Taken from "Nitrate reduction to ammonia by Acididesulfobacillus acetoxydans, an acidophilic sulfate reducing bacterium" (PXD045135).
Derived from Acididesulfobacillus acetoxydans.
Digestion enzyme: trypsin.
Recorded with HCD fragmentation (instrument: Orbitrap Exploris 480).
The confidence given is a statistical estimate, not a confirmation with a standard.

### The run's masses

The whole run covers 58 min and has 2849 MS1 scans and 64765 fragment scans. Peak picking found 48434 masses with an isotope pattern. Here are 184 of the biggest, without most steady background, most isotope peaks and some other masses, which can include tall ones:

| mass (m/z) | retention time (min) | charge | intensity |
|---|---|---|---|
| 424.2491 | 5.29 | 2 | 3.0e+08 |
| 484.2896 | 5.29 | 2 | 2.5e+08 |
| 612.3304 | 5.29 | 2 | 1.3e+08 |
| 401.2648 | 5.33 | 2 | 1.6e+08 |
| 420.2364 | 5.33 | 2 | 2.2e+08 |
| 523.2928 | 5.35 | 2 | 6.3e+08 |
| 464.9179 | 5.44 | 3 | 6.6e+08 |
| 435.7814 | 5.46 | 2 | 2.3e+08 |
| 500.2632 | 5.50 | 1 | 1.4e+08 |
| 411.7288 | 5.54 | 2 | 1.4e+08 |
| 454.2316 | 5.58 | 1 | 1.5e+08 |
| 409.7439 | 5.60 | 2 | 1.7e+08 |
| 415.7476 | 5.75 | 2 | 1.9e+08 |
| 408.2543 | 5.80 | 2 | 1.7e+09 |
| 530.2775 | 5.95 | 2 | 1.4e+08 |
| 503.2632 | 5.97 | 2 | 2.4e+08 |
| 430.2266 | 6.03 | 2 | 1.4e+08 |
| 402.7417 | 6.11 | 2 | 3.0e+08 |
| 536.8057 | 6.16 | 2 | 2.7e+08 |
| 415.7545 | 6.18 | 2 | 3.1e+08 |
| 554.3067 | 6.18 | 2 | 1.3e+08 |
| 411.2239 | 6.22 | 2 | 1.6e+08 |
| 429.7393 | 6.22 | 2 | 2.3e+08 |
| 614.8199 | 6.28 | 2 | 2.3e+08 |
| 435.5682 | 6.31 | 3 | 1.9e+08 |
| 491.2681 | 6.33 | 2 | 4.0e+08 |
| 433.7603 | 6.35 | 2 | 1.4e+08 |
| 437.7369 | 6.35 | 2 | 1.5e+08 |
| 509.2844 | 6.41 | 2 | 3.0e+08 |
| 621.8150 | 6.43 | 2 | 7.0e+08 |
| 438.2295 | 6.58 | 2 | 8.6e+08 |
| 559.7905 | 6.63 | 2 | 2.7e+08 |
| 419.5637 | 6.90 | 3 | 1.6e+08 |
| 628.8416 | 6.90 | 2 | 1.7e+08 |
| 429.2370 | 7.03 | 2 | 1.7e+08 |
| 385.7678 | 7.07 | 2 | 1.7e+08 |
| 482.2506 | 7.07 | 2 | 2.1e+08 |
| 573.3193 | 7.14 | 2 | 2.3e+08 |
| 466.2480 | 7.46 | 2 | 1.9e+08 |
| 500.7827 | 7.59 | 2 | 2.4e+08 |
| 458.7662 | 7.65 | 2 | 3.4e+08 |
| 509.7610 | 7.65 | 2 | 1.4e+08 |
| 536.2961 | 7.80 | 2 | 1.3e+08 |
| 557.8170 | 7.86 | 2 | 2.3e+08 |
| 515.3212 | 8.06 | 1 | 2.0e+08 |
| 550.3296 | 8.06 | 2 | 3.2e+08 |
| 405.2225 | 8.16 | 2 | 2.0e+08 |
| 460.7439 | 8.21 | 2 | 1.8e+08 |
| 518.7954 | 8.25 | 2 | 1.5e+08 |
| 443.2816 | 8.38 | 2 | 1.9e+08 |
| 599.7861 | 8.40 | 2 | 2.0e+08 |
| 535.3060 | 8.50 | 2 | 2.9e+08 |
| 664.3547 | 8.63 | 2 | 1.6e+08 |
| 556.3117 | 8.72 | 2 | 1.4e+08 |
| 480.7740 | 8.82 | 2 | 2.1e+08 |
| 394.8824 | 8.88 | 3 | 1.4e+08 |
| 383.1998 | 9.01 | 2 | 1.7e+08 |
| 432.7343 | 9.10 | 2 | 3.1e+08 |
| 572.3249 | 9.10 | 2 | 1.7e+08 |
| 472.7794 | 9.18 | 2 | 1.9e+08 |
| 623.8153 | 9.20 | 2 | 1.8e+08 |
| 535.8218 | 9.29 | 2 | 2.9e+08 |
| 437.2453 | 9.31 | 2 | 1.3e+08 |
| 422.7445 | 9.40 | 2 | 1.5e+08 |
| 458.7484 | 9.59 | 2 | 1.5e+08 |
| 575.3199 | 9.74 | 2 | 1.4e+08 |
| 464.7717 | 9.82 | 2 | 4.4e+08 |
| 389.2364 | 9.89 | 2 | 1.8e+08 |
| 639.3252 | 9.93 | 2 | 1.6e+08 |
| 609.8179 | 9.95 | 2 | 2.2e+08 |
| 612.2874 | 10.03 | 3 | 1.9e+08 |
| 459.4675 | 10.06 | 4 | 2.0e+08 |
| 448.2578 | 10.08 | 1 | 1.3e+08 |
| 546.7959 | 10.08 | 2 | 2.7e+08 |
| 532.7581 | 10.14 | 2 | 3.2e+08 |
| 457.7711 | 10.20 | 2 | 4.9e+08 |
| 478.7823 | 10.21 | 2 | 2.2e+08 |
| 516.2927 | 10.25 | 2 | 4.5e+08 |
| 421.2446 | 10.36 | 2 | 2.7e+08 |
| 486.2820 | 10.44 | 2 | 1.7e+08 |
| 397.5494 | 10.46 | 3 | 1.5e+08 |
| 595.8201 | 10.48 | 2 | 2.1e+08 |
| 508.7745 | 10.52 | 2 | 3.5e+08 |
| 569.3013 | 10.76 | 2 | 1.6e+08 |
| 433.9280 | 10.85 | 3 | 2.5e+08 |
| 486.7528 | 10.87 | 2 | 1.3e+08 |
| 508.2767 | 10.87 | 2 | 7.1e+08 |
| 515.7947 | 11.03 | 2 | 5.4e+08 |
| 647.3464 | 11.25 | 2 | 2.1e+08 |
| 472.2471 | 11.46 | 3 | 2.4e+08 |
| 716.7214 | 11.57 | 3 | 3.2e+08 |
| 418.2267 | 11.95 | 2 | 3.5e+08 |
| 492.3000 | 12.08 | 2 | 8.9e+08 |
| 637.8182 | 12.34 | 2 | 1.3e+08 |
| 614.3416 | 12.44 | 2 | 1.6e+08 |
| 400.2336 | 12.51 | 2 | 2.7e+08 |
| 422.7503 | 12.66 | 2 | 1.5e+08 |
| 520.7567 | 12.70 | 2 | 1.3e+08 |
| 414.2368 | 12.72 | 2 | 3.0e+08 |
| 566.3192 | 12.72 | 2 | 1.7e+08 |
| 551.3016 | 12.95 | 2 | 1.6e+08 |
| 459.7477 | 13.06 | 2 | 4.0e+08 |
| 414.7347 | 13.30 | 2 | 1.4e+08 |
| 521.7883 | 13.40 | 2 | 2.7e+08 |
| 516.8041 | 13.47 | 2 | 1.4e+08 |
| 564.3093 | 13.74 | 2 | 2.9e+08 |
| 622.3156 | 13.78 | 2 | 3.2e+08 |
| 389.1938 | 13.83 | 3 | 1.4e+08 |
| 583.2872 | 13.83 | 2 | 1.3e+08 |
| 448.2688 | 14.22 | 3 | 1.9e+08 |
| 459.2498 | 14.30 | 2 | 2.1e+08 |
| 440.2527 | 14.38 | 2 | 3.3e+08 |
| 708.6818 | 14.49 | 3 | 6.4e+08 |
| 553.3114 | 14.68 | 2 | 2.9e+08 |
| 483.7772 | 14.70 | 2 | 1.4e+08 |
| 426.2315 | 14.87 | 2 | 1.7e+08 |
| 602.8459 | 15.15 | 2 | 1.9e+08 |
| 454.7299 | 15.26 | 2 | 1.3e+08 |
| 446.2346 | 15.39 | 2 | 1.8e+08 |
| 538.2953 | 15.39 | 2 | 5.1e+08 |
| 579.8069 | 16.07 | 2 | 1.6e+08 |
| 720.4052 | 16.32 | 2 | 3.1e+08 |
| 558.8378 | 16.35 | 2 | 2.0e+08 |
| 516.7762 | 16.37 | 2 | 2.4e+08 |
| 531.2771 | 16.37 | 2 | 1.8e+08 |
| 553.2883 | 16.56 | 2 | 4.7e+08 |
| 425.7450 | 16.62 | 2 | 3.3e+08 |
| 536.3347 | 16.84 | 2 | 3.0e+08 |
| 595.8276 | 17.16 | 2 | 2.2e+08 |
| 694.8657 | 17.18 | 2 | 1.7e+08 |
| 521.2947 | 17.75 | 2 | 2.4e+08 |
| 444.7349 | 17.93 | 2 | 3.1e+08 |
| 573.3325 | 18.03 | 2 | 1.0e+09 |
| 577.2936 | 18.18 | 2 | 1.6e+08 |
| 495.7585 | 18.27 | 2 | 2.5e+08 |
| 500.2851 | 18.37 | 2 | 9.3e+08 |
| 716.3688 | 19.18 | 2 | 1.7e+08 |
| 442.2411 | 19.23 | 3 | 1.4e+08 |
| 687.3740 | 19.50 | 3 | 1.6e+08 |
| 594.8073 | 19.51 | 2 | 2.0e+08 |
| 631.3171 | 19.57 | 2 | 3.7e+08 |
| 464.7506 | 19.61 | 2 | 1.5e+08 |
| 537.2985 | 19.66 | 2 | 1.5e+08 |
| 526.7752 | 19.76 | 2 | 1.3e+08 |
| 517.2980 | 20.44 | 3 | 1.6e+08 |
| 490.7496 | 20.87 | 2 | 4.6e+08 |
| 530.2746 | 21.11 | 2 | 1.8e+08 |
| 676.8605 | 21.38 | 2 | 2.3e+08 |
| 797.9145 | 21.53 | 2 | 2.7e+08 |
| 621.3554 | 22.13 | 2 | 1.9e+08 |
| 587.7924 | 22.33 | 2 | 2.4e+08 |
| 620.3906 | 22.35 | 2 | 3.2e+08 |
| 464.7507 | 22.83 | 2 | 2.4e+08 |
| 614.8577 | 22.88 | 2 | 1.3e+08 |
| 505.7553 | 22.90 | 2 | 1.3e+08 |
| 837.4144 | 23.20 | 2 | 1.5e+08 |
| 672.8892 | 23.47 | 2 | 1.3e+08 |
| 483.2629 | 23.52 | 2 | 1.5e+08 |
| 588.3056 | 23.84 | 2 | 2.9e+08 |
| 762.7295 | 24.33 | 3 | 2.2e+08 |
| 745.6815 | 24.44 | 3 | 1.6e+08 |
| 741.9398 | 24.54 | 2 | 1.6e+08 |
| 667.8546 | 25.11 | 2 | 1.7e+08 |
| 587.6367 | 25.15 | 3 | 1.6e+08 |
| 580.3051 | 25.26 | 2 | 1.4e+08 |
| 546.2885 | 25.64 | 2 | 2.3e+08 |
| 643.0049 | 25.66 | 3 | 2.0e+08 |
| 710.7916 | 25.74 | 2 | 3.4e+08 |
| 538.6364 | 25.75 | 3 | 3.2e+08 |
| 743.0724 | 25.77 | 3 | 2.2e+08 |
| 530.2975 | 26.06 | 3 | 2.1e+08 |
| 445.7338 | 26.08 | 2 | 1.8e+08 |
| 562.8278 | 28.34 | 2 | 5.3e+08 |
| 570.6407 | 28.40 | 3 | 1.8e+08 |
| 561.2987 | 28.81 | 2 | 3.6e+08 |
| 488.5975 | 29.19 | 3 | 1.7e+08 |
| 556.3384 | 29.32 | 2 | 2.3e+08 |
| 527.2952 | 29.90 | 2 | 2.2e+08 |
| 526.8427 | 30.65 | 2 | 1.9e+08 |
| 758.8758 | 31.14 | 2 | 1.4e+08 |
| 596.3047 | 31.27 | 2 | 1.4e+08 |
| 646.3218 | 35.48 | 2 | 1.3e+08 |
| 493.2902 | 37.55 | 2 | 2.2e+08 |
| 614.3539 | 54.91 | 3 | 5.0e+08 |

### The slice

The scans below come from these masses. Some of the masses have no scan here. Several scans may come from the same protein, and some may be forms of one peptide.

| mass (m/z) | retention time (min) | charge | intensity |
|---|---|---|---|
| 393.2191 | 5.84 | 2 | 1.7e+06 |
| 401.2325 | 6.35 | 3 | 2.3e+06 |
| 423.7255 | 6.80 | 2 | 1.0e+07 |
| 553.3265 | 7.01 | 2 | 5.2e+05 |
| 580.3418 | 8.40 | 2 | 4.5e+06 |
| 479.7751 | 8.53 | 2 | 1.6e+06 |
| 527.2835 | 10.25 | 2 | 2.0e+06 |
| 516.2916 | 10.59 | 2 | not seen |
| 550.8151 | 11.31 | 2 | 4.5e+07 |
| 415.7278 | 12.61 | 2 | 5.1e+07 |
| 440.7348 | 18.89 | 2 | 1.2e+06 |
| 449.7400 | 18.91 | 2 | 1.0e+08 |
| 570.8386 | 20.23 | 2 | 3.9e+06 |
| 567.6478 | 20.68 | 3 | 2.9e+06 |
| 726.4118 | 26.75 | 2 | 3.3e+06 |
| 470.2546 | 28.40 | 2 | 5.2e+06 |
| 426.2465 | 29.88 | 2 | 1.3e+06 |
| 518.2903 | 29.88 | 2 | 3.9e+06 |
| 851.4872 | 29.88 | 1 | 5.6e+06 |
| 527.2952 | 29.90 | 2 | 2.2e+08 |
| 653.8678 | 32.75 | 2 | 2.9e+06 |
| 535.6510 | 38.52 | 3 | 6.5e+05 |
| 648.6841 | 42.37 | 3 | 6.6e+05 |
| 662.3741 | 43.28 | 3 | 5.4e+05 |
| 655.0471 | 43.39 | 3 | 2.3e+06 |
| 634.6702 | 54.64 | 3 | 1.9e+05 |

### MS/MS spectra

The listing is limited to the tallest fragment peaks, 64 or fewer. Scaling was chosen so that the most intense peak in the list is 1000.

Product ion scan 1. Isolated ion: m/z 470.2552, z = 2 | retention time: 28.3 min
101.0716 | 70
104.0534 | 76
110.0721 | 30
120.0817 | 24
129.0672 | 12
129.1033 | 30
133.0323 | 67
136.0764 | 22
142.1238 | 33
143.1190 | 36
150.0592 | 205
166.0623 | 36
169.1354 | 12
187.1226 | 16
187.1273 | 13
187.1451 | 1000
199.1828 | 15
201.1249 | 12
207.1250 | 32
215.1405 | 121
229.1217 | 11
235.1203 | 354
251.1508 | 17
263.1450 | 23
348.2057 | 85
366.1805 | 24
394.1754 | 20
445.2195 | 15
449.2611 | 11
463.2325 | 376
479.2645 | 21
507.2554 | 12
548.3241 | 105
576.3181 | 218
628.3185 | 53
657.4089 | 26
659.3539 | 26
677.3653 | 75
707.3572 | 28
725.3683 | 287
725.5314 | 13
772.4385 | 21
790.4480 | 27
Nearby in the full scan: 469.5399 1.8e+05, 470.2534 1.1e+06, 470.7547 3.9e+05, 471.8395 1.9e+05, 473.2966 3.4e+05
First choice: TIPHIDIM, fairly high, 95%
Ion assignments:
ion	m/z
y1 +M	150.0592
y2 +I	263.1450
y5 +HID	628.3185
y6 +P	725.3683
b2 +TI	215.1405
b6	677.3653
b7 +I	790.4480
y6-H2O	707.3572
b6-H2O	659.3539
b7-H2O	772.4385
a2	187.1451
int. ID-CO	201.1249
int. PH-CO	207.1250
int. ID	229.1217
int. PH	235.1203
int. HI	251.1508
int. IPH	348.2057
int. HID	366.1805
int. PHID	463.2325
int. HIDI	479.2645
int. PHIDI	576.3181
immonium M	104.0534
immonium H	110.0721

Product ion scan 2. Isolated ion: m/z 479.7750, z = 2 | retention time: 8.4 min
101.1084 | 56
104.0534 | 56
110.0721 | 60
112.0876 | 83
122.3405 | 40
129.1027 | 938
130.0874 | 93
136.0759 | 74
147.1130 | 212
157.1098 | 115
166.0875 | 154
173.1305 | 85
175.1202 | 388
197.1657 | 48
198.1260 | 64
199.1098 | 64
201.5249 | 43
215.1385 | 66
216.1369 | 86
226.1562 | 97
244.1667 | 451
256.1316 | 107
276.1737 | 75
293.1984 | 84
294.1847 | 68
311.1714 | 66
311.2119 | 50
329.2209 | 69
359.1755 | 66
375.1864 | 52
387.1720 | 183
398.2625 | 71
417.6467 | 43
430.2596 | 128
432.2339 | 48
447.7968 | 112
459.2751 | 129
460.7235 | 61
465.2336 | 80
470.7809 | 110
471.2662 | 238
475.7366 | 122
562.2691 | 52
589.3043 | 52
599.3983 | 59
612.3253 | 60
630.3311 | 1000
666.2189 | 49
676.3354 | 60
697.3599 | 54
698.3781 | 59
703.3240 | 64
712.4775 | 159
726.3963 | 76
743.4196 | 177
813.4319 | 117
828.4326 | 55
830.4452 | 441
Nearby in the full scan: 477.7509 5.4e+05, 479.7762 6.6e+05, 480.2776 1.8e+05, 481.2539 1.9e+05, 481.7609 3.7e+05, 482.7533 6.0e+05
First choice: KSIPTGMPK, high, 99%
Ion assignments:
ion	m/z
y1 +K	147.1130
y2 +P	244.1667
y4 +GM	432.2339
y6 +PT	630.3311
y7 +I	743.4196
y8 +S	830.4452
b2 +KS	216.1369
b3 +I	329.2209
y1-H2O	129.1027
y1-NH3	130.0874
y2-H2O	226.1562
y6-H2O	612.3253
y7-NH3	726.3963
y8-NH3	813.4319
b2-H2O	198.1260
b2-NH3	199.1098
b3-H2O	311.2119
b7-H2O	697.3599
a1	101.1084
prec-NH3^2	471.2662
int. PTG	256.1316
int. PTGM	387.1720
immonium M	104.0534

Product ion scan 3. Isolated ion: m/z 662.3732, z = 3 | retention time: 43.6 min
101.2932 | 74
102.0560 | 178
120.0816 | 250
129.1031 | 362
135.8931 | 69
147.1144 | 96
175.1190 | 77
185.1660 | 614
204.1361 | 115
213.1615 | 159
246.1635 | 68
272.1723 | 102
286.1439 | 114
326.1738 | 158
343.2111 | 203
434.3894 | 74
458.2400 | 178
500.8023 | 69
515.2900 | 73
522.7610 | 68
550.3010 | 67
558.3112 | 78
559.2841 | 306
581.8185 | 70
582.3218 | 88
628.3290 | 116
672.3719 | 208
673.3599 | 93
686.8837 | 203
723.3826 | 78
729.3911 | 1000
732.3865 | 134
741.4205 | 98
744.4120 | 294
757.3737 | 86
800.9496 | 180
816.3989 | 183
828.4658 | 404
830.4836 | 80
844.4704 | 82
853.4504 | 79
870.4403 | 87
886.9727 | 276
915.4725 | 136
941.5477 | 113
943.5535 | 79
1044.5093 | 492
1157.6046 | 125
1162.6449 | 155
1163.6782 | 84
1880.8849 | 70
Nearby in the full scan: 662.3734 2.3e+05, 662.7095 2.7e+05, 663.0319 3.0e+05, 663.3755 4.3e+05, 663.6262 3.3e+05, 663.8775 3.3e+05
First choice: VIGDIPLDPLVVTQDLAGK and a sodium ion in place of a proton (+21.982 Da), position not fixed by the fragments, low, 40% / something unlisted, low, 60%
Ion assignments:
ion	m/z
y1 +K	147.1144
y2 +G	204.1361
y8	853.4504
y11 +PLV	1162.6449
y11^2	581.8185
y14^2 +PLD	744.4120
y15^2 +I	800.9496
y17^2 +GD	886.9727
b2 +VI	213.1615
y1-H2O	129.1031
y13-H2O^2	686.8837
a2	185.1660
int. IGD	286.1439
int. DIP	326.1738
y11^2 iso1	582.3218

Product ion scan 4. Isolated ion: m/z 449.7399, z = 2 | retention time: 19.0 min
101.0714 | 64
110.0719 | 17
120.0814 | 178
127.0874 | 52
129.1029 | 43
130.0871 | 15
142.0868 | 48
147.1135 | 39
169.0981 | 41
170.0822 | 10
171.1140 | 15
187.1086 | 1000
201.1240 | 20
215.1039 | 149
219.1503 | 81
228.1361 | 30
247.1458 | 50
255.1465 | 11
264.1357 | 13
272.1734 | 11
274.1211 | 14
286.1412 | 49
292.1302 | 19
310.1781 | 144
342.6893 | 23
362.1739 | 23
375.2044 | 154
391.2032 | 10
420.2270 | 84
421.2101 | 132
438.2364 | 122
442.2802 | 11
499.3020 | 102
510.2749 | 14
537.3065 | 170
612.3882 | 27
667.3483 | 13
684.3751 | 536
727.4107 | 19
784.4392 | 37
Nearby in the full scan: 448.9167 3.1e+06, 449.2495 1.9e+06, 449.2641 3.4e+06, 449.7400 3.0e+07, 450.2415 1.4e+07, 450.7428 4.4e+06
First choice: DVFVQYK, high, 99%
Ion assignments:
ion	m/z
y1 +K	147.1135
y2 +Y	310.1781
y3 +Q	438.2364
y4 +V	537.3065
y5 +F	684.3751
y5^2	342.6893
b2 +DV	215.1039
b3 +F	362.1739
y1-H2O	129.1029
y1-NH3	130.0871
y3-H2O	420.2270
y3-NH3	421.2101
y5-NH3	667.3483
a2	187.1086
int. VF-CO	219.1503
int. VQ	228.1361
int. VF	247.1458
int. QY-CO	264.1357
int. QY	292.1302
int. FVQ	375.2044
immonium Q	101.0714
immonium F	120.0814

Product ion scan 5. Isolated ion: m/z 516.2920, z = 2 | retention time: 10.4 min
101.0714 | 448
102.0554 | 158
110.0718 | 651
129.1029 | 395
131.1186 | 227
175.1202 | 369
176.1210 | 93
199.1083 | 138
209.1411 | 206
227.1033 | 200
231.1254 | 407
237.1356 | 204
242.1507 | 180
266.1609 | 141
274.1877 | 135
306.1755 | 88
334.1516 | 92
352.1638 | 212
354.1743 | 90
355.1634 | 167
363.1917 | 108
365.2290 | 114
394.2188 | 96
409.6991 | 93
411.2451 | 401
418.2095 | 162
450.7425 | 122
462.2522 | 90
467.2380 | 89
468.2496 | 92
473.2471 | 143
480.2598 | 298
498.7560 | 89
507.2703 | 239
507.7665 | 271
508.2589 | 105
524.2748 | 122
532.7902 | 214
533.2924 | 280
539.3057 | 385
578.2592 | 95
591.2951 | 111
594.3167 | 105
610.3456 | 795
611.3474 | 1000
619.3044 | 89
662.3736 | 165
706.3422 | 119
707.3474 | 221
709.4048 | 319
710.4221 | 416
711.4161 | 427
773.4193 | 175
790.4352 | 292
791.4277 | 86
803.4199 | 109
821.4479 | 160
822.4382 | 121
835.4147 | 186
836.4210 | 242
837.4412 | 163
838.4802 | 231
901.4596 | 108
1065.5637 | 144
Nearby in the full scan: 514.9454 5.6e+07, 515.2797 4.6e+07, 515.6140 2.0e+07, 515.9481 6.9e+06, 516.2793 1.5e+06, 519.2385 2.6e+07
First choice: LQQSLVESK, fairly high, 90%
Ion assignments:
ion	m/z
y3 +ESK	363.1917
y4 +V	462.2522
y6 +SL	662.3736
y7 +Q	790.4352
b2 +LQ	242.1507
y1-H2O	129.1029
y7-NH3	773.4193
y8-NH3	901.4596
y8-H2O^2	450.7425
immonium Q	101.0714
immonium E	102.0554
Further peaks fit a co-eluting peptide: KHVDPEQVAQHVR [z=3] - y1 175.1202, b2 266.1609, y2 274.1877, b3 365.2290, y3 411.2451, b4 480.2598, y4 539.3057, y5 610.3456

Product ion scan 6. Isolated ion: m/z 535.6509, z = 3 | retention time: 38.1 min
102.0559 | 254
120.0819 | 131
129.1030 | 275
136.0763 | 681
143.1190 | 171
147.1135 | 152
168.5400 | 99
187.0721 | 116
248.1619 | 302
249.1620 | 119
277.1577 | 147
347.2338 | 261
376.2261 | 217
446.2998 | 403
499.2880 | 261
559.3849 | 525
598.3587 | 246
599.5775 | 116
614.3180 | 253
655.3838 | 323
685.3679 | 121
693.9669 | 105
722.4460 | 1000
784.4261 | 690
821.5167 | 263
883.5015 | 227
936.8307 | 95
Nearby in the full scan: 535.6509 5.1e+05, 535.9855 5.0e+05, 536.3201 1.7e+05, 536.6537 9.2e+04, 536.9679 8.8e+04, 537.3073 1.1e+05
First choice: GLKAEVGEVYLVVTK, high, 99%
Ion assignments:
ion	m/z
y1 +K	147.1135
y2 +T	248.1619
y3 +V	347.2338
y4 +V	446.2998
y5 +L	559.3849
y6 +Y	722.4460
y7 +V	821.5167
b5	499.2880
b6 +V	598.3587
b7 +G	655.3838
b8 +E	784.4261
b9 +V	883.5015
y1-H2O	129.1030
a2	143.1190
int. GE	187.0721
int. YL-CO	249.1620
int. YL	277.1577
int. VYL	376.2261
immonium E	102.0559
immonium Y	136.0763

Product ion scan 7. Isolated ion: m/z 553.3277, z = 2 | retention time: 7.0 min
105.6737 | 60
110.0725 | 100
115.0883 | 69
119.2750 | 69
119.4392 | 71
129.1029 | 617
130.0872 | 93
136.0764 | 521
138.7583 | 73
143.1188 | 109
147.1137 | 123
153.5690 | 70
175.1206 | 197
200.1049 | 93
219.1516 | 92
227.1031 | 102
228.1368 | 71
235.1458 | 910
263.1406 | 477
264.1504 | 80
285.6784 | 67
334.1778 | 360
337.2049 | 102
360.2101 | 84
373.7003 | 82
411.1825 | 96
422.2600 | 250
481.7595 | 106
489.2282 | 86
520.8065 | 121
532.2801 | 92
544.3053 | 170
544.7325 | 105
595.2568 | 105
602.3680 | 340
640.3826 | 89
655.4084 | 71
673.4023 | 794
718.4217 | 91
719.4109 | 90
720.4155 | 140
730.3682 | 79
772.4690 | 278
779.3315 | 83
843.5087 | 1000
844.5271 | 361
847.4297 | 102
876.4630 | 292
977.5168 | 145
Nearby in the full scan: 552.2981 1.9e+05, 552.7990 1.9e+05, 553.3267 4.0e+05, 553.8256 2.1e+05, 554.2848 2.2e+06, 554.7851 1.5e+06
First choice: YVAVAGKGGVGK, fairly high, 90%
Ion assignments:
ion	m/z
y1 +K	147.1137
y7	602.3680
y8 +A	673.4023
y8^2	337.2049
y9 +V	772.4690
y10 +A	843.5087
y10^2	422.2600
b2 +YV	263.1406
b3 +A	334.1778
y1-H2O	129.1029
y1-NH3	130.0872
a2	235.1458
int. VAG	228.1368
immonium Y	136.0764

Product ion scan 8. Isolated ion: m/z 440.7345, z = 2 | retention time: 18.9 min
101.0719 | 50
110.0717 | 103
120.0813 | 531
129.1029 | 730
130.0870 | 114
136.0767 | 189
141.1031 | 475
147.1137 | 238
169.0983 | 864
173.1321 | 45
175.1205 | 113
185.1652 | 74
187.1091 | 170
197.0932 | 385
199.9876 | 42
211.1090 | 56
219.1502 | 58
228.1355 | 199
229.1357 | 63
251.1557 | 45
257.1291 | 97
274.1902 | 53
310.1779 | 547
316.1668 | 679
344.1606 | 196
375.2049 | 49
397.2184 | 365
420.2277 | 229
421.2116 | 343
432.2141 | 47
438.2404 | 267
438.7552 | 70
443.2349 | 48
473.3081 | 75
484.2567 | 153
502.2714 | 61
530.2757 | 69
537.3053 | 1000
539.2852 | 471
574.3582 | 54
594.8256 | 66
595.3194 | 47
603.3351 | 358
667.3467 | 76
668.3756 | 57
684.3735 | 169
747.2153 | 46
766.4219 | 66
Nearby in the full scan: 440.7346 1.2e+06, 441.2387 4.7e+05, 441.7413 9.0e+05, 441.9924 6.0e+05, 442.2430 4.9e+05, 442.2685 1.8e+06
Against scan 4, this peptide measures about 18.01 Da lighter. Shared peaks include that scan's y1, y2, y3, y4 and y5. Moved by the same mass: scan 4's b2 to 197.0932, b3 to 344.1606.
First choice: D[-18.0106]VFVQYK, fairly high, 90%
Ion assignments:
ion	m/z
y1 +K	147.1137
y2 +Y	310.1779
y3 +Q	438.2404
y4 +V	537.3053
y5 +F	684.3735
b2 +D[-18.0106]V	197.0932
b3 +F	344.1606
b4 +V	443.2349
y1-H2O	129.1029
y1-NH3	130.0870
y3-H2O	420.2277
y3-NH3	421.2116
y5-NH3	667.3467
y6-NH3	766.4219
a2	169.0983
a3	316.1668
prec-NH3^2	432.2141
int. VQ	228.1355
int. FVQ	375.2049
immonium Q	101.0719
immonium F	120.0813
immonium Y	136.0767

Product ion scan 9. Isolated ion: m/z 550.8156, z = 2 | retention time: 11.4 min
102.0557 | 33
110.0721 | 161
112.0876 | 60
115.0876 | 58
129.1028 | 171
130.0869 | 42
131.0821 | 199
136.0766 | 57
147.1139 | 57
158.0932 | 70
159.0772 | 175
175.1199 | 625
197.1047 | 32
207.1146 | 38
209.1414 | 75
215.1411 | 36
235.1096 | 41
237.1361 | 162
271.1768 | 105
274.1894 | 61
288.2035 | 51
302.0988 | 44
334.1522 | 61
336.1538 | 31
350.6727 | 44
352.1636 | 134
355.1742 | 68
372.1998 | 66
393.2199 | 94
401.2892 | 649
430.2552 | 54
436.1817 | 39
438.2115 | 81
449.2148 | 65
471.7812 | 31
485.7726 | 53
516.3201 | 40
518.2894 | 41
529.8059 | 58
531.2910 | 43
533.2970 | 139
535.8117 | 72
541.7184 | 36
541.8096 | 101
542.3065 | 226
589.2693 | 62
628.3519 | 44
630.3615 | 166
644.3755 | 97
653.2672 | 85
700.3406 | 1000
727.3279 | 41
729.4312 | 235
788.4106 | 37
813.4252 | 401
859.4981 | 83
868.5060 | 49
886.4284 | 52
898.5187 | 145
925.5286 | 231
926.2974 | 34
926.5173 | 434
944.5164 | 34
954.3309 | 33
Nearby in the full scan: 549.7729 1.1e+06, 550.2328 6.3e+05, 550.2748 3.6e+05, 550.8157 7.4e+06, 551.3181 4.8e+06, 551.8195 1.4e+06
First choice: SAGRVNDLIR, high, 99%
Ion assignments:
ion	m/z
y1 +R	175.1199
y2 +I	288.2035
y3 +L	401.2892
y4 +D	516.3201
y5 +N	630.3615
y6 +V	729.4312
y8^2 +GR	471.7812
b2 +SA	159.0772
b4 +GR	372.1998
b7 +VND	700.3406
b7^2	350.6727
b8 +L	813.4252
b9 +I	926.5173
y1-NH3	158.0932
y2-NH3	271.1768
y7-NH3	868.5060
y8-NH3	925.5286
b4-NH3	355.1742
a2	131.0821
a9	898.5187
prec-H2O^2	541.8096
prec-NH3^2	542.3065
immonium R-NH3	112.0876

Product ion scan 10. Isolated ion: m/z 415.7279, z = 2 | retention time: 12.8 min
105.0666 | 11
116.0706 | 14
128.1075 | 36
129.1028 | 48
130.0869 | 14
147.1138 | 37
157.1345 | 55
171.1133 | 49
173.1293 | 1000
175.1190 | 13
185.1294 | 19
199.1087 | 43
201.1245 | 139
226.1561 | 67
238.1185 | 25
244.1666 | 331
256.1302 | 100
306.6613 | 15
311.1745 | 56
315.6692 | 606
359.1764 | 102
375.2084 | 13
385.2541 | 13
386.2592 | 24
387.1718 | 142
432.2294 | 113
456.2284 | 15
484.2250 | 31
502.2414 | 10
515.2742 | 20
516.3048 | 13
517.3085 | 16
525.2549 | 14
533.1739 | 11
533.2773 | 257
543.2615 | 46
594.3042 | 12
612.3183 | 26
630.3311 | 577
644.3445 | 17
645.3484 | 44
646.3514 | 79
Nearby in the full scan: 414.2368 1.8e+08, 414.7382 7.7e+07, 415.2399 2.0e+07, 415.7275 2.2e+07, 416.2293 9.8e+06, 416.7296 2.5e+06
Compared with scan 2, the neutral mass is about 128.09 Da lighter. Recurring here: that scan's y1, y2, y4 and y6. Shifted by that mass: scan 2's b3 to 201.1245 (b2 here).
First choice: SIPTGMPK, high, 99%
Ion assignments:
ion	m/z
y1 +K	147.1138
y2 +P	244.1666
y3 +M	375.2084
y4 +G	432.2294
y5 +T	533.2773
y6 +P	630.3311
y6^2	315.6692
b2 +SI	201.1245
y1-H2O	129.1028
y1-NH3	130.0869
y2-H2O	226.1561
y6-H2O	612.3183
y6-H2O^2	306.6613
a2	173.1293
int. PT-CO	171.1133
int. PT	199.1087
int. PTG-H2O	238.1185
int. PTG	256.1302
int. PTGM	387.1718
int. PTGMP	484.2250

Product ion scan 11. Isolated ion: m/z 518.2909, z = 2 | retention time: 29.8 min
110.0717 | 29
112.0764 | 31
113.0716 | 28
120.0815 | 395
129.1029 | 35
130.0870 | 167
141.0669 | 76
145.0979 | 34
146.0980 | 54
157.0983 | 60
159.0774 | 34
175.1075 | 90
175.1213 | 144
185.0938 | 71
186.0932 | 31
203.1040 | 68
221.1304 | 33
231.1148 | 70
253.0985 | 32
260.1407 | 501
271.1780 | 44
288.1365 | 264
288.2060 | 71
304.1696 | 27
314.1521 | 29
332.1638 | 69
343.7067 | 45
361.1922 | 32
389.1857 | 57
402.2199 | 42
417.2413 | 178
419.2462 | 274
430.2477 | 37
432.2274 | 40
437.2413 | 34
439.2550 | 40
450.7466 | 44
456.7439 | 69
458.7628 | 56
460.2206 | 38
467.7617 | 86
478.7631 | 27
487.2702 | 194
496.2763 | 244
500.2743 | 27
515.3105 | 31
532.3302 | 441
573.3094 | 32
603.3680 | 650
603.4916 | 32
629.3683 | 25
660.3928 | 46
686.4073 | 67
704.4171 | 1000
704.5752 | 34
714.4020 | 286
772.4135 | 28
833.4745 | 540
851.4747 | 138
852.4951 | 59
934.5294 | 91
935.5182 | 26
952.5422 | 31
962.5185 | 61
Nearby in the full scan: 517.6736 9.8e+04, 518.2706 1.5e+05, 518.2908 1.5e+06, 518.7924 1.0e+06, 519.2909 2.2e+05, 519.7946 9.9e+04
First choice: unknown

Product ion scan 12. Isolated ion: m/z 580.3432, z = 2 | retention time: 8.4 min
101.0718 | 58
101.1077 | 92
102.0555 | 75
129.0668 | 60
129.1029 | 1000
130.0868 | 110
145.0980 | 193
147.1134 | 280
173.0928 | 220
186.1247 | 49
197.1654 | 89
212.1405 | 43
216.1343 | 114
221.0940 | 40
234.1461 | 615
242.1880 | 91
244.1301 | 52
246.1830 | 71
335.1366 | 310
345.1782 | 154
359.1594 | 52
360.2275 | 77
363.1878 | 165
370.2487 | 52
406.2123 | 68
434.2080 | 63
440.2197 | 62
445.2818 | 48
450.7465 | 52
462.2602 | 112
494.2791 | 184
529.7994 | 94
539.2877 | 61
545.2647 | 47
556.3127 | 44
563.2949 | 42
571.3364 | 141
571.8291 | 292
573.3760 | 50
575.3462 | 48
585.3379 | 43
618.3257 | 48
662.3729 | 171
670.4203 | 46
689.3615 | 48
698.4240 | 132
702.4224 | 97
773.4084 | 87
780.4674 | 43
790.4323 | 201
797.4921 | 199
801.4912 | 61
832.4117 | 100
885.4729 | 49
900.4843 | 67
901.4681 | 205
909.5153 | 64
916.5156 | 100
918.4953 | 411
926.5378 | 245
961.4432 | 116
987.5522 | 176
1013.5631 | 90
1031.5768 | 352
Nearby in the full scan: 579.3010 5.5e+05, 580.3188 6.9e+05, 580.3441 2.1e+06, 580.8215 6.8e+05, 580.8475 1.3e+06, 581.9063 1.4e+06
Relative to scan 5, this peptide measures about 128.10 Da heavier. The peaks in common include that scan's y3, y4, y6 and y7. Shifted by that mass: scan 5's b2 to 370.2487 (b3 here).
First choice: KLQQSLVESK, high, 99%
Ion assignments:
ion	m/z
y1 +K	147.1134
y2 +S	234.1461
y3 +E	363.1878
y4 +V	462.2602
y5 +L	575.3462
y6 +S	662.3729
y7 +Q	790.4323
y8 +Q	918.4953
y9 +L	1031.5768
b2 +KL	242.1880
b3 +Q	370.2487
b5 +QS	585.3379
b6 +L	698.4240
b7 +V	797.4921
b8 +E	926.5378
b9 +S	1013.5631
y1-H2O	129.1029
y1-NH3	130.0868
y2-H2O	216.1343
y3-H2O	345.1782
y7-NH3	773.4084
y8-H2O	900.4843
y8-NH3	901.4681
y8-H2O^2	450.7465
b7-NH3	780.4674
b8-NH3	909.5153
a1	101.1077
prec-H2O^2	571.3364
prec-NH3^2	571.8291
immonium Q	101.0718
immonium E	102.0555

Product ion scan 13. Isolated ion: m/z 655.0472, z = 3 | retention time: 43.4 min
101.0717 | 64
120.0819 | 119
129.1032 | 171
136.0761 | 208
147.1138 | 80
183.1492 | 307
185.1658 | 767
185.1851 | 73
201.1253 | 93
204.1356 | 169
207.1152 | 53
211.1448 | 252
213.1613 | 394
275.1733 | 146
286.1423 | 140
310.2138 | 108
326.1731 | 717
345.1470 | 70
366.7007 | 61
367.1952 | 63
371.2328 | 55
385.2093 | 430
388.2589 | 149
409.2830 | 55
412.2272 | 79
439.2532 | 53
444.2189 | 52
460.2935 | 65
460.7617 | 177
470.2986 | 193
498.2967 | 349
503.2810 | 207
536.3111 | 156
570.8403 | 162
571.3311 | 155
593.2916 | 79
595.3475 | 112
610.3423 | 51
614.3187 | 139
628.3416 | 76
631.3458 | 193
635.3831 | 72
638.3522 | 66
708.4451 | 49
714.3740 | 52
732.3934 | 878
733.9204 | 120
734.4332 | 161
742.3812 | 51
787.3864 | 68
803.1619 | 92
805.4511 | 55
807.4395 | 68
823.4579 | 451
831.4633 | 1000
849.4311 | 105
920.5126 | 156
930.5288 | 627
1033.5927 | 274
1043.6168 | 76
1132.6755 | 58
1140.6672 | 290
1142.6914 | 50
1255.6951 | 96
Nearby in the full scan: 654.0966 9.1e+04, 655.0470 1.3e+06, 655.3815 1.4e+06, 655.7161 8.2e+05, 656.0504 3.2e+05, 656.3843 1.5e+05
First choice: VIGDIPLDPLVVTQDLAGK, high, 99%
Ion assignments:
ion	m/z
y1 +K	147.1138
y2 +G	204.1356
y3 +A	275.1733
y4 +L	388.2589
y5 +D	503.2810
y6 +Q	631.3458
y7 +T	732.3934
y7^2	366.7007
y8 +V	831.4633
y9 +V	930.5288
y10 +L	1043.6168
y11 +P	1140.6672
y11^2	570.8403
y12 +D	1255.6951
b2 +VI	213.1613
b4 +GD	385.2093
b5 +I	498.2967
b6 +P	595.3475
b8 +LD	823.4579
b9 +P	920.5126
b10 +L	1033.5927
b11 +V	1132.6755
y1-H2O	129.1032
y4-NH3	371.2328
y6-NH3	614.3187
y7-H2O	714.3740
b4-H2O	367.1952
b8-H2O	805.4511
a2	185.1658
a5	470.2986
int. IP-CO	183.1492
int. VT	201.1253
int. IP	211.1448
int. IGD	286.1423
int. PLV	310.2138
int. DIP	326.1731
int. PLVV	409.2830
int. PLDPL	536.3111
int. PLDPLV	635.3831
immonium Q	101.0717

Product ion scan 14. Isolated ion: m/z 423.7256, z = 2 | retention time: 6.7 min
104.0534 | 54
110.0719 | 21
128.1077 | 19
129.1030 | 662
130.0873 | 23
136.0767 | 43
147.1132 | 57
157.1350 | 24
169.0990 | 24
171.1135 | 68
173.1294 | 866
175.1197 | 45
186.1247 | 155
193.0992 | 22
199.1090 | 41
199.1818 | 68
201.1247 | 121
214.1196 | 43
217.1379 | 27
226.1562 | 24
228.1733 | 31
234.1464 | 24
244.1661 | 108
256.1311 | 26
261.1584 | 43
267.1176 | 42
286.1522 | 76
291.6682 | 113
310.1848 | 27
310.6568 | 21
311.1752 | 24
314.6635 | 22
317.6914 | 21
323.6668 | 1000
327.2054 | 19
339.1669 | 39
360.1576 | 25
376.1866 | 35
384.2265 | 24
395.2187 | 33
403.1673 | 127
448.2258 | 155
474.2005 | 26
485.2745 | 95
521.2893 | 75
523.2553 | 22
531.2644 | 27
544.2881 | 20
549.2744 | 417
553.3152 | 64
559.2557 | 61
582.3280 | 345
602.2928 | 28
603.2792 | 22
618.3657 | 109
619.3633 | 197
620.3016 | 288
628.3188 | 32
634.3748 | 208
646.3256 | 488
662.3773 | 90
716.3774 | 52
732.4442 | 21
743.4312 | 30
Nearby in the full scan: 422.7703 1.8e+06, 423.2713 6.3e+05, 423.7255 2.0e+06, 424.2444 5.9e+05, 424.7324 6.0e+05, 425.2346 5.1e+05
Relative to scan 10, this peptide measures about 16.00 Da heavier. The peaks in common include scan 10's b2, y1 and y2. Moved by the same mass, divided by the ion's charge: that scan's y4 to 448.2258, y5 to 549.2744, y6 to 646.3256, y6^2 to 323.6668.
First choice: SIPTGM[+15.9949]PK, high, 99%
Ion assignments:
ion	m/z
y1 +K	147.1132
y2 +P	244.1661
y4 +GM[+15.9949]	448.2258
y5 +T	549.2744
y6 +P	646.3256
y6^2	323.6668
b2 +SI	201.1247
b6	603.2792
y1-H2O	129.1030
y1-NH3	130.0873
y2-H2O	226.1562
y3-CH4SO	327.2054
y4-CH4SO	384.2265
y5-CH4SO	485.2745
y5-H2O	531.2644
y6-CH4SO	582.3280
y6-H2O	628.3188
y6-CH4SO^2	291.6682
y6-H2O^2	314.6635
a2	173.1294
int. PT-CO	171.1135
int. PT	199.1090
int. PTG	256.1311
int. PTGM[+15.9949]	403.1673
immonium M	104.0534

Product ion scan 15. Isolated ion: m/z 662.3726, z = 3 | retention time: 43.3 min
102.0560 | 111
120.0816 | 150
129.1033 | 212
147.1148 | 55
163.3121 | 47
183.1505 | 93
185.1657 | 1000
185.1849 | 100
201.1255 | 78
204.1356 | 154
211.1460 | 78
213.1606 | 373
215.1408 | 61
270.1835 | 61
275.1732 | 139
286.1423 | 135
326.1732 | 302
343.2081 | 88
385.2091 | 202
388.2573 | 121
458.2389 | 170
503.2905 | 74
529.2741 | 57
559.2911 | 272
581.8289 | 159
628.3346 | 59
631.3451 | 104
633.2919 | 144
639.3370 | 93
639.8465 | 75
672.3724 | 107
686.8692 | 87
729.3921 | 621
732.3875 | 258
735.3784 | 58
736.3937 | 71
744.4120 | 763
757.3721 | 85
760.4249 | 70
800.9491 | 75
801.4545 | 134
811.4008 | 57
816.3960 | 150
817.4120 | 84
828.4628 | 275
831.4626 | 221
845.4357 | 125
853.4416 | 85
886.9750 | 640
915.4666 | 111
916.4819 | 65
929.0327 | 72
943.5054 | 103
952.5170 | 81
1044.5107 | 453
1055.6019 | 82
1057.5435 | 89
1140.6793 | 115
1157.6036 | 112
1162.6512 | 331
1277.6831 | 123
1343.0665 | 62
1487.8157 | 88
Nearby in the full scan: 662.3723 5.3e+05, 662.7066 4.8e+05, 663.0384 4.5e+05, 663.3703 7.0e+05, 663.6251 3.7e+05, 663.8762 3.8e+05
Against scan 13, the neutral mass is about 21.98 Da heavier. Recurring here: scan 13's y2, y3, y4, y5, y6, y7, y8 and y11. Moved by the same mass: that scan's b8 to 845.4357, y12 to 1277.6831.
First choice: VIGDIPLDPLVVTQDLAGK plus a sodium ion in place of a proton (+21.982 Da), site not determined, fairly high, 90%
Ion assignments:
ion	m/z
y1 +K	147.1148
y2 +G	204.1356
y3 +A	275.1732
y4 +L	388.2573
y5 +D	503.2905
y6 +Q	631.3451
y7 +T	732.3875
y8 +V	831.4626
y11 +PLV	1140.6793
y12 +D[+21.9819]	1277.6831
y12^2	639.3370
y14 +PL	1487.8157
y14^2	744.4120
y15^2 +I	800.9491
y17^2 +GD	886.9750
y18^2 +I	943.5054
b2 +VI	213.1606
b3 +G	270.1835
b4 +D	385.2091
b8	845.4357
y1-H2O	129.1033
y13-H2O^2	686.8692
a2	185.1657
int. IP-CO	183.1505
int. VT	201.1255
int. IP	211.1460
int. IGD	286.1423
int. DIP	326.1732
y15^2 iso1	801.4545

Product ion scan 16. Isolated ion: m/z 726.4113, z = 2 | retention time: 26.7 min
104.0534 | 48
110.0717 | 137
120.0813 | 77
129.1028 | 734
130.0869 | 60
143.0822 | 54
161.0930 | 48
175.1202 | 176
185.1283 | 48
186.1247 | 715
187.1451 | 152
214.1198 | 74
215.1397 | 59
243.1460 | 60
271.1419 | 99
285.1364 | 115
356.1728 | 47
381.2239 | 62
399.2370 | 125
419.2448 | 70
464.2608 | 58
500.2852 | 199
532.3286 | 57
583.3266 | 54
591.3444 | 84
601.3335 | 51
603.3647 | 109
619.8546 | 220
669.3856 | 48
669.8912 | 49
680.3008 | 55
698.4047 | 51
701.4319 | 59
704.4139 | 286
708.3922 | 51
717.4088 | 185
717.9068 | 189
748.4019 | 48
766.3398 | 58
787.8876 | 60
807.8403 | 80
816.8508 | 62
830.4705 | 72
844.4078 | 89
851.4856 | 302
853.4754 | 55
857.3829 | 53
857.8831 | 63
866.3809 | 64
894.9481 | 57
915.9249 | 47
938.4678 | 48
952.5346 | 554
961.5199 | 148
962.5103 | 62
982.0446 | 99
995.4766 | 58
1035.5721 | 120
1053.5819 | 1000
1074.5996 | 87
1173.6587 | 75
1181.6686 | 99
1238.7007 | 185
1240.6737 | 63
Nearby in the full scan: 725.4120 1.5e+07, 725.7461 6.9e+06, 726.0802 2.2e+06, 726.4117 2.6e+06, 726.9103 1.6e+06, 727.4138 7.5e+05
First choice: GGVGKTTFTALMLR, high, 99%
Ion assignments:
ion	m/z
y1 +R	175.1202
y3 +ML	419.2448
y4 +L	532.3286
y5 +A	603.3647
y6 +T	704.4139
y7 +F	851.4856
y8 +T	952.5346
y9 +T	1053.5819
y10 +K	1181.6686
y10^2	591.3444
y11 +G	1238.7007
y11^2	619.8546
y12^2 +V	669.3856
b3 +GGV	214.1198
b4 +G	271.1419
b5 +K	399.2370
b6 +T	500.2852
b7 +T	601.3335
b8 +F	748.4019
y9-H2O	1035.5721
b5-H2O	381.2239
b7-H2O	583.3266
a3	186.1247
a4	243.1460
prec-H2O^2	717.4088
int. AL	185.1283
immonium M	104.0534
immonium F	120.0813
y12^2 iso1	669.8912
prec-H2O^2 iso1	717.9068

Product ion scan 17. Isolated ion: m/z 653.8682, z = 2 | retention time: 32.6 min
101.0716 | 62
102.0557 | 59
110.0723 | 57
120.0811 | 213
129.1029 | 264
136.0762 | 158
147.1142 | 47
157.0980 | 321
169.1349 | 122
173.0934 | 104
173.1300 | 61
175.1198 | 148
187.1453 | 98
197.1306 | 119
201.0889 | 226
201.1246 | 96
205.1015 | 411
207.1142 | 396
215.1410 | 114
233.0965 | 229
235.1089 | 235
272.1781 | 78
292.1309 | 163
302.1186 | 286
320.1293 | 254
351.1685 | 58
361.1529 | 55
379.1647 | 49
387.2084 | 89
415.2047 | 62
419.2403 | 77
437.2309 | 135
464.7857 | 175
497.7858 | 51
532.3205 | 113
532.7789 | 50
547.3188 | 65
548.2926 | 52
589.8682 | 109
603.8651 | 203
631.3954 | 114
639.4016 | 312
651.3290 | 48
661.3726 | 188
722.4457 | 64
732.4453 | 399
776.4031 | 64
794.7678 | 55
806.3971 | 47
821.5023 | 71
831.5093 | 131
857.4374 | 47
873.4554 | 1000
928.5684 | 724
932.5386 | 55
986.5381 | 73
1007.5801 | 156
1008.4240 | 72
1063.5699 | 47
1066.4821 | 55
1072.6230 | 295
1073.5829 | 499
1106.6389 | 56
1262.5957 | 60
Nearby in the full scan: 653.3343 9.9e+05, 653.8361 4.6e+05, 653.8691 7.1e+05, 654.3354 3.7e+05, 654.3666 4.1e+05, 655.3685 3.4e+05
Compared with scan 6, the neutral mass is about 298.21 Da lighter. Shared peaks include that scan's y1, y6 and y7.
First choice: AEVGEVYLVVTK, fairly high, 90%
Ion assignments:
ion	m/z
y1 +K	147.1142
y6	722.4457
y7 +V	821.5023
y9 +GE	1007.5801
y10 +V	1106.6389
b2 +AE	201.0889
y1-H2O	129.1029
y8-H2O	932.5386
a2	173.0934
immonium E	102.0557
immonium Y	136.0762
Further peaks fit a co-eluting peptide: TMSLPDELMIR [z=2] - y1 175.1198, b2 233.0965, b3 320.1293, y5 661.3726, y6 776.4031, y7 873.4554, y8 986.5381

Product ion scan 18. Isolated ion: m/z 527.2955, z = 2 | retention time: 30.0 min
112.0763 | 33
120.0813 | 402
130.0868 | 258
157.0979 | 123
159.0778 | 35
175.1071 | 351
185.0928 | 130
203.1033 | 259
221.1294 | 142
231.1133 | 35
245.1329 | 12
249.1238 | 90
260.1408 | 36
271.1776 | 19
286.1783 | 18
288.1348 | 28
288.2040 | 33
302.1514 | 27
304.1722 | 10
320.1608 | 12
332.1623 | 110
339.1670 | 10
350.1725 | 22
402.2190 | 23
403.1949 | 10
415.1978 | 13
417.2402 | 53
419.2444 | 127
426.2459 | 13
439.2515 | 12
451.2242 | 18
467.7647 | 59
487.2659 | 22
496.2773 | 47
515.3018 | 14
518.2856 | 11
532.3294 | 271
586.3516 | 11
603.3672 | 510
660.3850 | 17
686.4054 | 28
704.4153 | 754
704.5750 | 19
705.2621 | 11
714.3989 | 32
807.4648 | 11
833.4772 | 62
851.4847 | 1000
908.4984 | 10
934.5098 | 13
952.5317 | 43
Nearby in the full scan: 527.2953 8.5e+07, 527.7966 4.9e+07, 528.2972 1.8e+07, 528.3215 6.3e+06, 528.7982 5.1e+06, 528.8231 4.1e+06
Relative to scan 16, this peptide measures about 398.23 Da lighter. The peaks in common include that scan's y3, y4, y5, y6, y7 and y8. Moved by the same mass: that scan's b7 to 203.1033 (b2 here), b8 to 350.1725 (b3 here).
First choice: TTFTALMLR, high, 99%
Ion assignments:
ion	m/z
y2 +LR	288.2040
y3 +M	419.2444
y4 +L	532.3294
y5 +A	603.3672
y6 +T	704.4153
y7 +F	851.4847
y7^2	426.2459
y8 +T	952.5317
b2 +TT	203.1033
b3 +F	350.1725
b4 +T	451.2242
y2-NH3	271.1776
y3-NH3	402.2190
y4-NH3	515.3018
y6-H2O	686.4054
y7-H2O	833.4772
y7-H2O^2	417.2402
y8-H2O^2	467.7647
b2-H2O	185.0928
b3-H2O	332.1623
a2	175.1071
prec-H2O^2	518.2856
int. TF-CO	221.1294
int. TF-H2O	231.1133
int. LM	245.1329
int. TF	249.1238
int. TAL	286.1783
int. FTA-H2O	302.1514
int. FTA	320.1608
immonium F	120.0813

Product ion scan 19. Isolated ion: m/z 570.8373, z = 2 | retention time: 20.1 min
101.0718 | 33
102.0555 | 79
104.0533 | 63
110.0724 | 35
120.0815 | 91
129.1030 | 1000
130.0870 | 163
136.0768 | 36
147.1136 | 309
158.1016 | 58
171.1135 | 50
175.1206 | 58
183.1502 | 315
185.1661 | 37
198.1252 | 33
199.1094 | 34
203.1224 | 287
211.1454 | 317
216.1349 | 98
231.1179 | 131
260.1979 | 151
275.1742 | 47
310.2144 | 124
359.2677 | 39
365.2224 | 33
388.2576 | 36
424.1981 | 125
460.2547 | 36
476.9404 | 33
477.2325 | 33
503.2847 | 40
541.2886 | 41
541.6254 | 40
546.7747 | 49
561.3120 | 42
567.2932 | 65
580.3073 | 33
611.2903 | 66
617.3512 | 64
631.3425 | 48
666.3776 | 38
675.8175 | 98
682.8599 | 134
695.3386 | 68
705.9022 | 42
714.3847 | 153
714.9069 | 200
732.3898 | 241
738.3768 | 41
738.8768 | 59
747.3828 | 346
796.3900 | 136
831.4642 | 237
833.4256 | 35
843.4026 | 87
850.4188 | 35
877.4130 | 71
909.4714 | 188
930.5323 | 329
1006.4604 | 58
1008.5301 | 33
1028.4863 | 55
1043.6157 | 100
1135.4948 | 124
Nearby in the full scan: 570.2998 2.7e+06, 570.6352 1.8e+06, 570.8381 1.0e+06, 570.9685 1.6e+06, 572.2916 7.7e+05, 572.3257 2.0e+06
Relative to scan 13, this peptide measures about 822.46 Da lighter. The peaks in common include scan 13's y3, y4, y5, y6, y7, y8, y9 and y10. Shifted by that mass: scan 13's b11 to 310.2144 (b3 here).
First choice: PLVVTQDLAGK, high, 99%
Ion assignments:
ion	m/z
y1 +K	147.1136
y3 +AG	275.1742
y4 +L	388.2576
y5 +D	503.2847
y6 +Q	631.3425
y7 +T	732.3898
y8 +V	831.4642
y9 +V	930.5323
y10 +L	1043.6157
b2 +PL	211.1454
b3 +V	310.2144
y1-H2O	129.1030
y1-NH3	130.0870
y7-H2O	714.3847
a2	183.1502
immonium Q	101.0718

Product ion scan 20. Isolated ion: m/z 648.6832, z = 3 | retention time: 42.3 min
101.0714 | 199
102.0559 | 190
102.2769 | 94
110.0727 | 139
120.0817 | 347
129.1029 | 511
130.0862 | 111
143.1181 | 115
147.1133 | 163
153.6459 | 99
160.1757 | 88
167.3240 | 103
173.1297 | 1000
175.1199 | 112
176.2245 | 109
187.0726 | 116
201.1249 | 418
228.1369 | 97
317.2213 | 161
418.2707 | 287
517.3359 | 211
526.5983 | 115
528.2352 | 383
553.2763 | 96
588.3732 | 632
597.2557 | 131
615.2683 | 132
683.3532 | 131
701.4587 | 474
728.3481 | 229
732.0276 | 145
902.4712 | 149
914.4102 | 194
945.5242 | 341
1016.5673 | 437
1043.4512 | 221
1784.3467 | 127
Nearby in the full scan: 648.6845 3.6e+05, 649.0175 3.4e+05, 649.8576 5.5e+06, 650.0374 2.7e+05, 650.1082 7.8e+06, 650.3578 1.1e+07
First choice: TVPDSLDSLADEIAVTGLK, fairly high, 95%
Ion assignments:
ion	m/z
y1 +K	147.1133
y3 +GL	317.2213
y4 +T	418.2707
y5 +V	517.3359
y6 +A	588.3732
y7 +I	701.4587
y9 +DE	945.5242
y10 +A	1016.5673
b2 +TV	201.1249
b7	728.3481
y1-H2O	129.1029
y1-NH3	130.0862
a2	173.1297
int. AD	187.0726
int. PDSLD	528.2352
int. PDSLDS	615.2683
immonium E	102.0559

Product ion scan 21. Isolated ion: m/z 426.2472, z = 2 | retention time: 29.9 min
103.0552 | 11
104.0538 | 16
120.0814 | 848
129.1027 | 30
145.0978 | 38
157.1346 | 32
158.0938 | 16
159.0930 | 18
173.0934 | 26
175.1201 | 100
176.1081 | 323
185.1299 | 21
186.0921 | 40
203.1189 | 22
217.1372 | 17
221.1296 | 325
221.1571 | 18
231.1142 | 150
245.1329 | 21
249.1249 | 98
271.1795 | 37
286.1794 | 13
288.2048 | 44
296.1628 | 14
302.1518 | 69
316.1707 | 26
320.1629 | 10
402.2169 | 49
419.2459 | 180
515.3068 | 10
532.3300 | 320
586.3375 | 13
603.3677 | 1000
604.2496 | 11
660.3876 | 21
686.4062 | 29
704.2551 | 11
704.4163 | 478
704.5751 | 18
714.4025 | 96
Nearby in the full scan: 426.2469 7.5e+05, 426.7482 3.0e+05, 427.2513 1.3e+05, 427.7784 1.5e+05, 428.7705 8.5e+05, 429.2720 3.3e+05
Compared with scan 18, the neutral mass is about 202.10 Da lighter. The two peak together, so the shorter may have broken off the longer in the ion source. Recurring here: scan 18's y2, y3, y4, y5 and y6. Moved by the same mass: scan 18's b4 to 249.1249 (b2 here).
First choice: FTALMLR, high, 99%
Ion assignments:
ion	m/z
y1 +R	175.1201
y2 +L	288.2048
y3 +M	419.2459
y4 +L	532.3300
y5 +A	603.3677
y6 +T	704.4163
b2 +FT	249.1249
b3 +A	320.1629
y1-NH3	158.0938
y2-NH3	271.1795
y3-NH3	402.2169
y4-NH3	515.3068
y5-NH3	586.3375
y6-H2O	686.4062
b2-H2O	231.1142
b3-H2O	302.1518
a2	221.1296
int. TA-CO	145.0978
int. AL-CO	157.1346
int. TA	173.0934
int. AL	185.1299
int. LM-CO	217.1372
int. LM	245.1329
int. TAL	286.1794
int. ALM	316.1707
immonium M	104.0538
immonium F	120.0814

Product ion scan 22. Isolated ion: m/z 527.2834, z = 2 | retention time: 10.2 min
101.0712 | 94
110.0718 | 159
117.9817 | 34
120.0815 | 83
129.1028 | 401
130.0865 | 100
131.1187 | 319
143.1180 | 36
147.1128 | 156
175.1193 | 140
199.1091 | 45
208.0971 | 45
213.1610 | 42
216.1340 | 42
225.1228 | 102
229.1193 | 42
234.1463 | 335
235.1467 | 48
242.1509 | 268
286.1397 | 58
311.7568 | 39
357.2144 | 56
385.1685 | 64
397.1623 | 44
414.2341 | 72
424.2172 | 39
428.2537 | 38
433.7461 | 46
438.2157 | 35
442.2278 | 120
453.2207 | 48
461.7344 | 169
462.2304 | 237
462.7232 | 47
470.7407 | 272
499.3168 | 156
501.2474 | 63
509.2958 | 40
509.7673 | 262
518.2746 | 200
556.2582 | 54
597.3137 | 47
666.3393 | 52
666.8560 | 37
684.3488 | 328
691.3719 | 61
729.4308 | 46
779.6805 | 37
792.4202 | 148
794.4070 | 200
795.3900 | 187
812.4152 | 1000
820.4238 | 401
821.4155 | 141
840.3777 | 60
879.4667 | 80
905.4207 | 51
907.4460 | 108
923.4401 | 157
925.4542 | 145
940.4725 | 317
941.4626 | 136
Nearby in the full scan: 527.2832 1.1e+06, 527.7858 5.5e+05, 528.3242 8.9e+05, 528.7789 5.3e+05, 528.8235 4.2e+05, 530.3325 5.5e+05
Against scan 5, this peptide measures about 21.98 Da heavier. Shared peaks include that scan's b2. Moved by the same mass: that scan's y3 to 385.1685, y6 to 684.3488, y7 to 812.4152.
First choice: LQQSLVESK with a sodium ion in place of a proton (+21.982 Da); the site is not settled, fairly high, 90%
Ion assignments:
ion	m/z
y1 +K	147.1128
y2 +S	234.1463
y3 +E[+21.9819]	385.1685
y5 +LV	597.3137
y6 +S	684.3488
y7 +Q	812.4152
y8 +Q	940.4725
y8^2	470.7407
b2 +LQ	242.1509
b7	820.4238
b8 +S	907.4460
y1-H2O	129.1028
y1-NH3	130.0865
y2-H2O	216.1340
y6-H2O	666.3393
y7-H2O	794.4070
y7-NH3	795.3900
y8-NH3	923.4401
y8-H2O^2	461.7344
y8-NH3^2	462.2304
b2-NH3	225.1228
a7	792.4202
prec-H2O^2	518.2746
int. LV	213.1610
int. QSLV	428.2537
immonium Q	101.0712

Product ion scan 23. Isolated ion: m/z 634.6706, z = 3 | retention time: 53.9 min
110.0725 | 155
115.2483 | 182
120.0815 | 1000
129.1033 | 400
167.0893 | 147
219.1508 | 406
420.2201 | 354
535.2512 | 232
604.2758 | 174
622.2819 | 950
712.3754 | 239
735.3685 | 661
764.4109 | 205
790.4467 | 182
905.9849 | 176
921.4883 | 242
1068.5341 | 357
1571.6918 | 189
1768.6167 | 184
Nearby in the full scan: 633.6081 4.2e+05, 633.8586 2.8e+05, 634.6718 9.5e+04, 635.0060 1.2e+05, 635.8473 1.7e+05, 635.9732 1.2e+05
First choice: TIPHIDIMFVISDSSAR, fairly high, 90%
Ion assignments:
ion	m/z
y4	420.2201
y5 +D	535.2512
y6 +S	622.2819
y7 +I	735.3685
b7	790.4467
b8 +M	921.4883
y6-H2O	604.2758
immonium H	110.0725
immonium F	120.0815

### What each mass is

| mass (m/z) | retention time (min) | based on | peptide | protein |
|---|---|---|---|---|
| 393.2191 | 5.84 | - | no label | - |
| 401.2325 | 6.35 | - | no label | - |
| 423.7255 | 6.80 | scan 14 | SIPTGM[+15.9949]PK | CobQ/CobB/MinD/ParA nucleotide binding domain protein (A0A8S0X144) |
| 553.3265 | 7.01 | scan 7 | YVAVAGKGGVGK | CobQ/CobB/MinD/ParA nucleotide binding domain protein (A0A8S0X144) |
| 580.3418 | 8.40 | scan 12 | KLQQSLVESK | CobQ/CobB/MinD/ParA nucleotide binding domain protein (A0A8S0X144) |
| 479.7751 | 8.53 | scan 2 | KSIPTGMPK | CobQ/CobB/MinD/ParA nucleotide binding domain protein (A0A8S0X144) |
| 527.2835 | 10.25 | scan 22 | LQQSLVESK with a sodium ion in place of a proton (+21.982 Da) (unlocalised) | CobQ/CobB/MinD/ParA nucleotide binding domain protein (A0A8S0X144) |
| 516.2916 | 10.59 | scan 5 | LQQSLVESK | CobQ/CobB/MinD/ParA nucleotide binding domain protein (A0A8S0X144) |
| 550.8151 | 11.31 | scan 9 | SAGRVNDLIR | CobQ/CobB/MinD/ParA nucleotide binding domain protein (A0A8S0X144) |
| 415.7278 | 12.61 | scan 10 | SIPTGMPK | CobQ/CobB/MinD/ParA nucleotide binding domain protein (A0A8S0X144) |
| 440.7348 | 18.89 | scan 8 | D[-18.0106]VFVQYK | CobQ/CobB/MinD/ParA nucleotide binding domain protein (A0A8S0X144) |
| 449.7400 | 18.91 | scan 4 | DVFVQYK | CobQ/CobB/MinD/ParA nucleotide binding domain protein (A0A8S0X144) |
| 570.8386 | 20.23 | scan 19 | PLVVTQDLAGK | CobQ/CobB/MinD/ParA nucleotide binding domain protein (A0A8S0X144) |
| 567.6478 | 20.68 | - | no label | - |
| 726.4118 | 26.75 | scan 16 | GGVGKTTFTALMLR | CobQ/CobB/MinD/ParA nucleotide binding domain protein (A0A8S0X144) |
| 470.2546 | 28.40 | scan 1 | TIPHIDIM | CobQ/CobB/MinD/ParA nucleotide binding domain protein (A0A8S0X144) |
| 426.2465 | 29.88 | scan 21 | FTALMLR | CobQ/CobB/MinD/ParA nucleotide binding domain protein (A0A8S0X144) |
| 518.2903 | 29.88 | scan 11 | no label | - |
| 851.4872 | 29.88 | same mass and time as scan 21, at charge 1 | FTALMLR | CobQ/CobB/MinD/ParA nucleotide binding domain protein (A0A8S0X144) |
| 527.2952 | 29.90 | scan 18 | TTFTALMLR | CobQ/CobB/MinD/ParA nucleotide binding domain protein (A0A8S0X144) |
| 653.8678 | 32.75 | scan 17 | AEVGEVYLVVTK | CobQ/CobB/MinD/ParA nucleotide binding domain protein (A0A8S0X144) |
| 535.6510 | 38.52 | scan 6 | GLKAEVGEVYLVVTK | CobQ/CobB/MinD/ParA nucleotide binding domain protein (A0A8S0X144) |
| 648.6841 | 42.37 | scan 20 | TVPDSLDSLADEIAVTGLK | CobQ/CobB/MinD/ParA nucleotide binding domain protein (A0A8S0X144) |
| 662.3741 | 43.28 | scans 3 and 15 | VIGDIPLDPLVVTQDLAGK and a sodium ion in place of a proton (+21.982 Da), position not fixed by the fragments | CobQ/CobB/MinD/ParA nucleotide binding domain protein (A0A8S0X144) |
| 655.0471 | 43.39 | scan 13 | VIGDIPLDPLVVTQDLAGK | CobQ/CobB/MinD/ParA nucleotide binding domain protein (A0A8S0X144) |
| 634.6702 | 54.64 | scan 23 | TIPHIDIMFVISDSSAR | CobQ/CobB/MinD/ParA nucleotide binding domain protein (A0A8S0X144) |

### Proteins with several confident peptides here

- Scans 1, 2, 4, 5, 6, 7, 8, 9, 10, 12, 13, 14, 15, 16, 17, 18, 19, 20, 21, 22 and 23: 17 peptides of CobQ/CobB/MinD/ParA nucleotide binding domain protein (DEACI_0223, A0A8S0X144). These scans cover residues 4-24, 69-93, 145-161 and 165-227 of its 253 residues. Scan 3 may belong here too.